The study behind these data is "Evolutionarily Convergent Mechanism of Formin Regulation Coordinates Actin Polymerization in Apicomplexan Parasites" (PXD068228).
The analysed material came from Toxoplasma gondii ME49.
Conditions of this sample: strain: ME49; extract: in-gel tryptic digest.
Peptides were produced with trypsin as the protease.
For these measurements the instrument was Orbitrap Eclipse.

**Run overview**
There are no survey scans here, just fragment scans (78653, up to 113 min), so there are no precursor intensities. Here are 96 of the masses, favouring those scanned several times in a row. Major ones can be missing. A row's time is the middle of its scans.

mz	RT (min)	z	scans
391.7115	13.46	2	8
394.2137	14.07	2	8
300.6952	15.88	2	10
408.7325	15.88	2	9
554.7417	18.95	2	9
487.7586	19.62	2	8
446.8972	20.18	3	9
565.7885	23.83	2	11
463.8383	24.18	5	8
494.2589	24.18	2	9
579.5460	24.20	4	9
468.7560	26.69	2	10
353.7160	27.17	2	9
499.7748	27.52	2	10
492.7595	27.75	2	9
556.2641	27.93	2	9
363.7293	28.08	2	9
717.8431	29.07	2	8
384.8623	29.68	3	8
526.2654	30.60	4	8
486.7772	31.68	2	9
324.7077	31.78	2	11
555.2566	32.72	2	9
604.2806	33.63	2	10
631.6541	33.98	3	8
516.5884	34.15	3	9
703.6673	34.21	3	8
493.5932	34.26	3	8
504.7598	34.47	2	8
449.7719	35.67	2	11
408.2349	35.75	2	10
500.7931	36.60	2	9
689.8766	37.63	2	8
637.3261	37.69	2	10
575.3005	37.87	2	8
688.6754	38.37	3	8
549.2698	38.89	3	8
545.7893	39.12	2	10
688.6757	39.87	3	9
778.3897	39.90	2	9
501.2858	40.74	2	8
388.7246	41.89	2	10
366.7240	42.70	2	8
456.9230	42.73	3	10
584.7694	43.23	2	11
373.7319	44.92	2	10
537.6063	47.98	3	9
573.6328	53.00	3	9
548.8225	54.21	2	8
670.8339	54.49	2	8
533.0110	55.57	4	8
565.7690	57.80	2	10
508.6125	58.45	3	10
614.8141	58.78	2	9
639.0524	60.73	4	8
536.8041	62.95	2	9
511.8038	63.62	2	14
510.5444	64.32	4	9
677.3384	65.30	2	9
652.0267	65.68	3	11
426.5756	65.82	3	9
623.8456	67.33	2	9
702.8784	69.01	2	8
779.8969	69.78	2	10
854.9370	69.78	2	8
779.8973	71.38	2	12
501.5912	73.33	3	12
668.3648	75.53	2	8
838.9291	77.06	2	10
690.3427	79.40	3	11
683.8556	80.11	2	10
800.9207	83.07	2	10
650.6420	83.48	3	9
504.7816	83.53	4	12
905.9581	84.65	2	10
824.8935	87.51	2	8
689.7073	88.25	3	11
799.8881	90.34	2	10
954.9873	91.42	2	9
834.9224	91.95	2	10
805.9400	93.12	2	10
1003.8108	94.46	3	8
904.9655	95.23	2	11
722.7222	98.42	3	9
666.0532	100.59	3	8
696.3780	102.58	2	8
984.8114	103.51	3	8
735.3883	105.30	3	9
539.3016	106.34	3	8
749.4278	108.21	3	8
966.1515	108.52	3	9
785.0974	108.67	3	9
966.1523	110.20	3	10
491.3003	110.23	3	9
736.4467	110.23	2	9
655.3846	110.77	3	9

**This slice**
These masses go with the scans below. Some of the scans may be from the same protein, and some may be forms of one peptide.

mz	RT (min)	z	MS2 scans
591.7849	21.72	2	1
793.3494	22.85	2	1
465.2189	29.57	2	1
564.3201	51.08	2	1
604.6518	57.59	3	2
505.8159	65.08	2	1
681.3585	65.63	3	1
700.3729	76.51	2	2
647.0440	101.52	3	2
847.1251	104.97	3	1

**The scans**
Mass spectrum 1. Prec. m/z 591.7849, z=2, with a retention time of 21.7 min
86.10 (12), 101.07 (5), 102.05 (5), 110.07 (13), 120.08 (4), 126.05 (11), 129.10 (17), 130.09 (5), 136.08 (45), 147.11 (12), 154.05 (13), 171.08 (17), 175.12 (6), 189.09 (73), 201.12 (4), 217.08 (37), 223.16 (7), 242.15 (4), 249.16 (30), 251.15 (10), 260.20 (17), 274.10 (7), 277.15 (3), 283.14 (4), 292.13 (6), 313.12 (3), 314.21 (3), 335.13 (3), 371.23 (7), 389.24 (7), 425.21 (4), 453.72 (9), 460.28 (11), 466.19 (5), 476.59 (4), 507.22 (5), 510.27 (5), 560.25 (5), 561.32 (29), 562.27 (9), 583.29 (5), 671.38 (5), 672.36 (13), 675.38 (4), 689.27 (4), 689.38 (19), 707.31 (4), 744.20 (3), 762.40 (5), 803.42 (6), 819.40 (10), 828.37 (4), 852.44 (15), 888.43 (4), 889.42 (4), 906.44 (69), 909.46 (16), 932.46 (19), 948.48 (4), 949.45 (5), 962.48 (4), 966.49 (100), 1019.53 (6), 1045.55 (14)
Assignments: 147.11 -> y1 +K; 260.20 -> y2 +L; 389.24 -> y3 +E; 460.28 -> y4 +A; 561.32 -> y5 +T; 689.38 -> y6 +Q; 852.44 -> y7 +Y; 909.46 -> y8 +G; 966.49 -> y9 +G; 217.08 -> b2 +SE; 274.10 -> b3 +G; 129.10 -> y1-H2O; 130.09 -> y1-NH3; 371.23 -> y3-H2O; 672.36 -> y6-NH3; 948.48 -> y9-H2O; 313.12 -> b4-H2O; 189.09 -> a2; 292.13 -> int. YQ; 86.10 -> imm. L/I; 101.07 -> imm. Q; 102.05 -> imm. E; 136.08 -> imm. Y
What it could be:
- SEGGYQTAELK | almost certain

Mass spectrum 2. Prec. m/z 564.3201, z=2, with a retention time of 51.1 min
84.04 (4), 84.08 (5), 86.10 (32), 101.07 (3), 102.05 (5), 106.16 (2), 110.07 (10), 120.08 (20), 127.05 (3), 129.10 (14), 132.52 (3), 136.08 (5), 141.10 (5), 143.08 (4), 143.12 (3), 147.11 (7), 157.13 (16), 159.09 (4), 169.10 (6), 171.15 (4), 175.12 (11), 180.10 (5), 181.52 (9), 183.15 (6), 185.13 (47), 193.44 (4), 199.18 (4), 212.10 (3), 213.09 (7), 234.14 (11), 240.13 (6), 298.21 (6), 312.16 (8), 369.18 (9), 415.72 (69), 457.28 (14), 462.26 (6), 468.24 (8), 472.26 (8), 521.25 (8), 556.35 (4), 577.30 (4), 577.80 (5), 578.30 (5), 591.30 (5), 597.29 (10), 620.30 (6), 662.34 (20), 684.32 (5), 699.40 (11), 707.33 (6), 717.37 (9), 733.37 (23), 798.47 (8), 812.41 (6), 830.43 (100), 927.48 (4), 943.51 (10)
Assignments: 147.11 -> y1 +K; 234.14 -> y2 +S; 462.26 -> y4 +VE; 591.30 -> y5 +E; 662.34 -> y6 +A; 733.37 -> y7 +A; 830.43 -> y8 +P; 415.72 -> y8++; 943.51 -> y9 +L; 472.26 -> y9++; 185.13 -> b2 +LA; 298.21 -> b3 +L; 129.10 -> y1-H2O; 812.41 -> y8-H2O; 157.13 -> a2; 141.10 -> int. PA-CO; 143.08 -> int. AA; 169.10 -> int. PA; 240.13 -> int. PAA; 369.18 -> int. PAAE; 468.24 -> int. PAAEV; 597.29 -> int. PAAEVE; 84.04 -> imm. E-H2O; 84.08 -> imm. K-NH3; 86.10 -> imm. L/I; 102.05 -> imm. E
What it could be:
- LALPAAEVESK | almost certain

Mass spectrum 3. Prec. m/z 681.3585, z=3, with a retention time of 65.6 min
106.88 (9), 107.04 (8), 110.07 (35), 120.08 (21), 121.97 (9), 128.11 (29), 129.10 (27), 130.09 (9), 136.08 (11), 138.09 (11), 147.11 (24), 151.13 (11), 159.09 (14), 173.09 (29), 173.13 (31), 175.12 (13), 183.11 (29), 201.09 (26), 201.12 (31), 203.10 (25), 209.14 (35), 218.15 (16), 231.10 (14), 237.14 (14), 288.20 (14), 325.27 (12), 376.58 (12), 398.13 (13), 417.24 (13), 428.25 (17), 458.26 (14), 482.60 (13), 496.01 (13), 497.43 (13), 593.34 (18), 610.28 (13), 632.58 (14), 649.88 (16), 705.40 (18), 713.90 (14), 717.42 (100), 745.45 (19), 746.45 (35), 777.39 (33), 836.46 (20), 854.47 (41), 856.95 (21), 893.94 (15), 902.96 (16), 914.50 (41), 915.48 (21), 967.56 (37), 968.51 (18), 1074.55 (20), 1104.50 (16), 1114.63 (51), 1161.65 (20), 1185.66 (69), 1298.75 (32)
Assignments: 147.11 -> y1 +K; 218.15 -> y2 +A; 717.42 -> y7; 854.47 -> y8 +H; 967.56 -> y9 +I; 1114.63 -> y10 +F; 1185.66 -> y11 +A; 593.34 -> y11++; 1298.75 -> y12 +L; 649.88 -> y12++; 713.90 -> y13++ +Q; 856.95 -> y16++ +DGN; 201.12 -> b2 +VT; 129.10 -> y1-H2O; 130.09 -> y1-NH3; 836.46 -> y8-H2O; 705.40 -> y13-NH3++; 183.11 -> b2-H2O; 173.13 -> a2; 203.10 -> int. TE-CO; 231.10 -> int. TE; 110.07 -> imm. H; 120.08 -> imm. F
What it could be:
- VTEDGNQLAFIHPTSTLAK | almost certain

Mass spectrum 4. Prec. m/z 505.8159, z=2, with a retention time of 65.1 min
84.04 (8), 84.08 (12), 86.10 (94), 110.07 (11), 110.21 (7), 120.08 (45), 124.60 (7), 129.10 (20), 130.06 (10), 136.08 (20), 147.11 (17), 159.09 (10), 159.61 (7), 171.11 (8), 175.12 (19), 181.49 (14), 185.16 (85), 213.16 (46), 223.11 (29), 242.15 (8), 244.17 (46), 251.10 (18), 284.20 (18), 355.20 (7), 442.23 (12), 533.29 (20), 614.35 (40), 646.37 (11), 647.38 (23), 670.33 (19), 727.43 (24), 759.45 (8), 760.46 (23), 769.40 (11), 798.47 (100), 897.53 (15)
Assignments: 147.11 -> y1 +K; 244.17 -> y2 +P; 614.35 -> y6; 727.43 -> y7 +L; 798.47 -> y8 +A; 897.53 -> y9 +V; 213.16 -> b2 +LV; 284.20 -> b3 +A; 129.10 -> y1-H2O; 355.20 -> y3-H2O; 185.16 -> a2; 171.11 -> int. VA; 84.04 -> imm. E-H2O; 84.08 -> imm. K-NH3; 86.10 -> imm. L/I
What it could be:
- LVALGALEPK | almost certain

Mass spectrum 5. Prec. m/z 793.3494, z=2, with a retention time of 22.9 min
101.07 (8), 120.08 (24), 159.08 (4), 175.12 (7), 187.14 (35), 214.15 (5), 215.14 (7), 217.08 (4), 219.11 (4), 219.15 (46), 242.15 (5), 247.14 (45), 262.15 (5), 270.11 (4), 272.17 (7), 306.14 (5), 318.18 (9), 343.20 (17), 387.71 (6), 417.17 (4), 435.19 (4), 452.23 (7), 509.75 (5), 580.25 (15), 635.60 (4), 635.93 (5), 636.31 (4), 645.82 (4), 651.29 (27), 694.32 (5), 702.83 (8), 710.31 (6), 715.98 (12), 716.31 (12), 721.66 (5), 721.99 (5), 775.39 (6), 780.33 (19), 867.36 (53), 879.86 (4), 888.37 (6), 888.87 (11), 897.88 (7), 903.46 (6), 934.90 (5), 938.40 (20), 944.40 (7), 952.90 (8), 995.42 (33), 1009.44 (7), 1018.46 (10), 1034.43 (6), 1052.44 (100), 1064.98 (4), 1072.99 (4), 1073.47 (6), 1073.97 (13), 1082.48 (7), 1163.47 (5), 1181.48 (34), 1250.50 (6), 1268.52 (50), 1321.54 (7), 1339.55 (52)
Assignments: 175.12 -> y1 +R; 262.15 -> y2 +S; 580.25 -> y5 +SC[+57.0215]A; 651.29 -> y6 +A; 780.33 -> y7 +E; 867.36 -> y8 +S; 938.40 -> y9 +A; 995.42 -> y10 +G; 1052.44 -> y11 +G; 1181.48 -> y12 +E; 1268.52 -> y13 +S; 1339.55 -> y14 +A; 247.14 -> b2 +VF; 318.18 -> b3 +A; 1034.43 -> y11-H2O; 1163.47 -> y12-H2O; 1250.50 -> y13-H2O; 1321.54 -> y14-H2O; 219.15 -> a2; 159.08 -> int. AS; 217.08 -> int. SE; 219.11 -> int. FA; 306.14 -> int. FAS; 435.19 -> int. FASE; 120.08 -> imm. F
What it could be:
- VFASEGGASEASC[+57.0215]ASR | almost certain

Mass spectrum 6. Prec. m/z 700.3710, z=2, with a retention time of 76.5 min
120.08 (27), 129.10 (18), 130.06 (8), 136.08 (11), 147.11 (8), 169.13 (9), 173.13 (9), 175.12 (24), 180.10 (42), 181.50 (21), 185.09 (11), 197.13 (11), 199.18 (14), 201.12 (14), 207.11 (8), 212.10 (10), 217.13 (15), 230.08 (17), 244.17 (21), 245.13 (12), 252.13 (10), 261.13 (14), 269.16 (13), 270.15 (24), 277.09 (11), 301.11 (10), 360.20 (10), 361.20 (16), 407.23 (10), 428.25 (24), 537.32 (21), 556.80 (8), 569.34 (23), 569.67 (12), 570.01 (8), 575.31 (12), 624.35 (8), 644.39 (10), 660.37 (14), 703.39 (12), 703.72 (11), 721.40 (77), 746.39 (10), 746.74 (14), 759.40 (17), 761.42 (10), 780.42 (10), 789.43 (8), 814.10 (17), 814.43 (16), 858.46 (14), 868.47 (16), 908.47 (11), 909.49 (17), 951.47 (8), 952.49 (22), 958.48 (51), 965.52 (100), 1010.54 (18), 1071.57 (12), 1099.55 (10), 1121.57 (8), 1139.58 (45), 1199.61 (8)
Assignments: 175.12 -> y1 +R; 537.32 -> y5; 624.35 -> y6 +S; 721.40 -> y7 +P; 361.20 -> y7++; 868.47 -> y8 +F; 965.52 -> y9 +P; 556.80 -> y10++ +F; 1199.61 -> y11 +S; 201.12 -> b2 +LS; 703.39 -> y7-H2O; 270.15 -> b3-H2O; 173.13 -> a2; 120.08 -> imm. F
What it could be:
- LSSFPFPSPPPAR | almost certain

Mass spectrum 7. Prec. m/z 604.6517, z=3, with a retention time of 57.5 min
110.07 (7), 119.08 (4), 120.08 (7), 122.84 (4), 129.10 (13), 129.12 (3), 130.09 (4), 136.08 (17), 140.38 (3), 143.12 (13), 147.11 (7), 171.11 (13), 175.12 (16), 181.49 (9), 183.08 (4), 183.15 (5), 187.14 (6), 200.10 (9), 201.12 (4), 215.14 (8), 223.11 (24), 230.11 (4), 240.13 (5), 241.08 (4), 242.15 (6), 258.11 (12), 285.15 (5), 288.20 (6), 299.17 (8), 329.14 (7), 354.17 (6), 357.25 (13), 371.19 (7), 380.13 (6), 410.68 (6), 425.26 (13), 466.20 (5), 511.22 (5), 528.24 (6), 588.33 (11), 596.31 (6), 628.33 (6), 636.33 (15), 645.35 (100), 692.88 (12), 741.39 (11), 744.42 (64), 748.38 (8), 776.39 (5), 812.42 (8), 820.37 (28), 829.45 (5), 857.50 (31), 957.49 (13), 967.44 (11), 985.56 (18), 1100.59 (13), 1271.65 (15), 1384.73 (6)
Assignments: 175.12 -> y1 +R; 288.20 -> y2 +I; 425.26 -> y3 +H; 588.33 -> y4 +Y; 645.35 -> y5 +G; 744.42 -> y6 +V; 857.50 -> y7 +L; 985.56 -> y8 +Q; 1100.59 -> y9 +D; 1271.65 -> y11 +GN; 636.33 -> y11++; 1384.73 -> y12 +L; 692.88 -> y12++; 171.11 -> b2 +VA; 299.17 -> b3 +Q; 628.33 -> y5-NH3; 748.38 -> y13-H2O++; 812.42 -> y14-H2O++; 143.12 -> a2; 200.10 -> int. AQ; 230.11 -> int. QE-CO; 242.15 -> int. QL; 258.11 -> int. QE; 285.15 -> int. LGN; 329.14 -> int. AQE; 371.19 -> int. QEL; 110.07 -> imm. H; 136.08 -> imm. Y
What it could be:
- VAQELGNDQLVGYHIR | almost certain

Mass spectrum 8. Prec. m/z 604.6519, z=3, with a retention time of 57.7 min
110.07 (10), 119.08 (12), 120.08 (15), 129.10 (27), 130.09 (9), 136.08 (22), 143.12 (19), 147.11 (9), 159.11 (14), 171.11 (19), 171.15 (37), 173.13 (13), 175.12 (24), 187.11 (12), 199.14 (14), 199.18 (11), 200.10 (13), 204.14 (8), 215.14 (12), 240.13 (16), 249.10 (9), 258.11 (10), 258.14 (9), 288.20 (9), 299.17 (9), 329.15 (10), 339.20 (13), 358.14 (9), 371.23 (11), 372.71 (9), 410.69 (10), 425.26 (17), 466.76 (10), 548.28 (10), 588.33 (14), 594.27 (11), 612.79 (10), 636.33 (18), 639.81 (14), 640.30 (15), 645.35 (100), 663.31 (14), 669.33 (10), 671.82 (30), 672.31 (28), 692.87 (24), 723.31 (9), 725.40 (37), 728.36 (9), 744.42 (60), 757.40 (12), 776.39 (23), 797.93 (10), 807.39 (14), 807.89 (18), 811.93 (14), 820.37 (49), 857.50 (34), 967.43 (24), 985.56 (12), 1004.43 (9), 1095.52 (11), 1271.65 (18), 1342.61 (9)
The same precursor as scan 7 and at about the same time. Recurring here: scan 7's y4, y5, y6, y7, y8, y11, y11++ and y12++.
Assignments: 175.12 -> y1 +R; 288.20 -> y2 +I; 425.26 -> y3 +H; 588.33 -> y4 +Y; 645.35 -> y5 +G; 744.42 -> y6 +V; 372.71 -> y6++; 857.50 -> y7 +L; 985.56 -> y8 +Q; 1271.65 -> y11 +GND; 636.33 -> y11++; 692.87 -> y12++ +L; 757.40 -> y13++ +E; 171.11 -> b2 +VA; 299.17 -> b3 +Q; 143.12 -> a2; 329.15 -> int. AQE; 358.14 -> int. NDQ; 110.07 -> imm. H; 136.08 -> imm. Y
What it could be:
- VAQELGNDQLVGYHIR | almost certain

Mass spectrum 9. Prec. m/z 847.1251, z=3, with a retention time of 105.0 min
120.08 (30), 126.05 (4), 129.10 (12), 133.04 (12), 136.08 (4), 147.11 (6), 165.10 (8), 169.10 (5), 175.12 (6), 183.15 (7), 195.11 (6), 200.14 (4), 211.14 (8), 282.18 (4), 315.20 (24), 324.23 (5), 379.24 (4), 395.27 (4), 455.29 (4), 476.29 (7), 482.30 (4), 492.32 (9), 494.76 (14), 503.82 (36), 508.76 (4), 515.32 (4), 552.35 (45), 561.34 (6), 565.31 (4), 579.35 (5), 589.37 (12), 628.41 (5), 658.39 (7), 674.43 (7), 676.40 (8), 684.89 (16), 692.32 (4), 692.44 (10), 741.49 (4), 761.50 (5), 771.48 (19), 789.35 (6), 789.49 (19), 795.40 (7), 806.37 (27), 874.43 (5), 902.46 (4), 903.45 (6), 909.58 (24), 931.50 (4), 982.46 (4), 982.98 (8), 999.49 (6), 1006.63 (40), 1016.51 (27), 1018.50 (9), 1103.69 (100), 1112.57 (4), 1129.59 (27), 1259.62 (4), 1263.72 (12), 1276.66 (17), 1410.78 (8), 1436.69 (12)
Assignments: 147.11 -> y1 +K; 315.20 -> y3 +PA; 515.32 -> y5 +SI; 628.41 -> y6 +L; 741.49 -> y7 +L; 909.58 -> y9 +PA; 455.29 -> y9++; 1006.63 -> y10 +P; 503.82 -> y10++; 1103.69 -> y11 +P; 552.35 -> y11++; 1263.72 -> y12 +C[+57.0215]; 1410.78 -> y13 +F; 200.14 -> b2 +AK; 692.32 -> b6; 806.37 -> b7 +N; 1016.51 -> b9 +PL; 508.76 -> b9++; 1129.59 -> b10 +L; 1276.66 -> b11 +F; 1436.69 -> b12 +C[+57.0215]; 129.10 -> y1-H2O; 789.35 -> b7-NH3; 999.49 -> b9-NH3; 1112.57 -> b10-NH3; 1259.62 -> b11-NH3; 169.10 -> int. PA; 183.15 -> int. PL-CO; 195.11 -> int. PP; 211.14 -> int. PL; 282.18 -> int. PAL; 324.23 -> int. PLL; 379.24 -> int. PPAL; 395.27 -> int. PALL; 476.29 -> int. PPPAL; 482.30 -> int. PALLS; 492.32 -> int. PPALL; 579.35 -> int. PPALLS; 589.37 -> int. PPPALL; 120.08 -> imm. F; 133.04 -> imm. C(cam)
What it could be:
- AKDFTENPLLFC[+57.0215]PPPALLSIPAK | almost certain

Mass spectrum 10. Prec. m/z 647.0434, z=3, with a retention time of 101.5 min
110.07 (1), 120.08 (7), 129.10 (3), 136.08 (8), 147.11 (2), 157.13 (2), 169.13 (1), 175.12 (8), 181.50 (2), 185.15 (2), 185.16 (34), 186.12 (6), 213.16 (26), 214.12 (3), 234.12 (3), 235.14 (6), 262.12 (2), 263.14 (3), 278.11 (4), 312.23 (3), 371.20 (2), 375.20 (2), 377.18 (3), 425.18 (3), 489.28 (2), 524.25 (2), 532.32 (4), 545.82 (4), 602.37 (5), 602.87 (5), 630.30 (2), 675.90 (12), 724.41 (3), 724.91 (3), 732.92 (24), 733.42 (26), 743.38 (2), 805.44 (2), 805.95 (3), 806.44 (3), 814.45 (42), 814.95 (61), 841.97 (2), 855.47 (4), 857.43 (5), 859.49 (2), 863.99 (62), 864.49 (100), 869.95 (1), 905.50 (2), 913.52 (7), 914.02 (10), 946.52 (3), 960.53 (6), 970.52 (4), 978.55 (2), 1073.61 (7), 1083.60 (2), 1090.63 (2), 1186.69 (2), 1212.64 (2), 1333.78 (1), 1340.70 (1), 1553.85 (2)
Assignments: 175.12 -> y1 +R; 532.32 -> y4 +PFL; 489.28 -> y8++; 1090.63 -> y9 +L; 545.82 -> y9++; 602.37 -> y10++ +I; 675.90 -> y11++ +F; 732.92 -> y12++ +N; 814.45 -> y13++ +Y; 863.99 -> y14++ +V; 913.52 -> y15++ +V; 213.16 -> b2 +LV; 312.23 -> b3 +V; 859.49 -> y7-NH3; 960.53 -> y8-NH3; 1073.61 -> y9-NH3; 1186.69 -> y10-NH3; 724.41 -> y12-NH3++; 805.44 -> y13-H2O++; 855.47 -> y14-NH3++; 185.16 -> a2; 234.12 -> int. NF-CO; 235.14 -> int. VY-CO; 262.12 -> int. NF; 263.14 -> int. VY; 278.11 -> int. YN; 375.20 -> int. NFI; 377.18 -> int. VYN; 425.18 -> int. YNF; 524.25 -> int. VYNF; 120.08 -> imm. F; 136.08 -> imm. Y; 602.87 -> y10++ isotope; 724.91 -> y12-NH3++ isotope; 733.42 -> y12++ isotope; 805.95 -> y13-H2O++ isotope; 814.95 -> y13++ isotope; 864.49 -> y14++ isotope; 914.02 -> y15++ isotope
What it could be:
- LVVYNFILTTSRPFLR | almost certain

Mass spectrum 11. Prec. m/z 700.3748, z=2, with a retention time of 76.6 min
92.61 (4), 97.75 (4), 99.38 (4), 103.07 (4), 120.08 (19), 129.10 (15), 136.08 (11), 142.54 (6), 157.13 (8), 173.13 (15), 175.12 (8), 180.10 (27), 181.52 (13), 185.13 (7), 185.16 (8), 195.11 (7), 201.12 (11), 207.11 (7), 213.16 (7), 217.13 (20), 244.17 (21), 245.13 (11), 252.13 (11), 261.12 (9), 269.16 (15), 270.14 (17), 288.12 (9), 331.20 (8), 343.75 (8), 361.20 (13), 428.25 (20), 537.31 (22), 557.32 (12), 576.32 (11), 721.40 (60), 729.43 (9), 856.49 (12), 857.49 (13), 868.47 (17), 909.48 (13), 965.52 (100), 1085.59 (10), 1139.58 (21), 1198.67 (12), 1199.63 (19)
The same precursor as scan 6 and at about the same time. Recurring here: that scan's b2, y1, y5, y7, y7++, y8, y9 and y11.
Assignments: 175.12 -> y1 +R; 537.31 -> y5; 721.40 -> y7 +PS; 361.20 -> y7++; 868.47 -> y8 +F; 965.52 -> y9 +P; 1199.63 -> y11 +SF; 201.12 -> b2 +LS; 270.14 -> b3-H2O; 173.13 -> a2; 195.11 -> int. PP; 217.13 -> int. FP-CO; 245.13 -> int. FP; 120.08 -> imm. F
What it could be:
- LSSFPFPSPPPAR | almost certain

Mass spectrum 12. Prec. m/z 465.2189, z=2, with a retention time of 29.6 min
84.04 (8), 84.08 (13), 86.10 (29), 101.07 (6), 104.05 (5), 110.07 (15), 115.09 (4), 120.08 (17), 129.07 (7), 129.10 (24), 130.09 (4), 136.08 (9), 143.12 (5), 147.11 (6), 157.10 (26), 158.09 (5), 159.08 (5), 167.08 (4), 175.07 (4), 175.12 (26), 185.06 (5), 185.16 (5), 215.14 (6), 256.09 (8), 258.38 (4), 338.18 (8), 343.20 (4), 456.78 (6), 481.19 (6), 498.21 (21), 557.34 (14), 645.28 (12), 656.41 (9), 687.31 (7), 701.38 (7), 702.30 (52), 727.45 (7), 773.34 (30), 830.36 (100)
Assignments: 175.12 -> y1 +R; 338.18 -> y2 +Y; 498.21 -> y3 +C[+57.0215]; 645.28 -> y4 +F; 702.30 -> y5 +G; 773.34 -> y6 +A; 830.36 -> y7 +G; 157.10 -> b2 +VG; 158.09 -> y1-NH3; 481.19 -> y3-NH3; 129.10 -> a2; 101.07 -> int. GA-CO; 129.07 -> int. GA; 120.08 -> imm. F; 136.08 -> imm. Y
What it could be:
- VGAGFC[+57.0215]YR | almost certain

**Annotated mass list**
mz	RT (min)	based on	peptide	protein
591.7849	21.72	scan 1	SEGGYQTAELK	Helicase associated domain (Ha2) protein (A0A125YVK6)
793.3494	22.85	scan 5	VFASEGGASEASC[+57.0215]ASR	Helicase associated domain (Ha2) protein (A0A125YVK6)
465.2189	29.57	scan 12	VGAGFC[+57.0215]YR	Helicase associated domain (Ha2) protein (A0A125YVK6)
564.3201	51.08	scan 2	LALPAAEVESK	Helicase associated domain (Ha2) protein (A0A125YVK6)
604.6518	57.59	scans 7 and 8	VAQELGNDQLVGYHIR	Helicase associated domain (Ha2) protein (A0A125YVK6)
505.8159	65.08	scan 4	LVALGALEPK	Helicase associated domain (Ha2) protein (A0A125YVK6)
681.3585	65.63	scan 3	VTEDGNQLAFIHPTSTLAK	Helicase associated domain (Ha2) protein (A0A125YVK6)
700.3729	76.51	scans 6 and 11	LSSFPFPSPPPAR	Helicase associated domain (Ha2) protein (A0A125YVK6)
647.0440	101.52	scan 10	LVVYNFILTTSRPFLR	Helicase associated domain (Ha2) protein (A0A125YVK6)
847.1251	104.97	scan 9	AKDFTENPLLFC[+57.0215]PPPALLSIPAK	Helicase associated domain (Ha2) protein (A0A125YVK6)

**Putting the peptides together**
- Scans 1, 2, 3, 4, 5, 6, 7, 8, 9, 10, 11 and 12: 10 peptides of Helicase associated domain (Ha2) protein (TGME49_295070, A0A125YVK6). These scans cover residues 395-405, 562-577, 664-686, 990-1005, 1026-1033, 1072-1084, 1093-1102, 1388-1417 and 1424-1439 of its 1603 residues.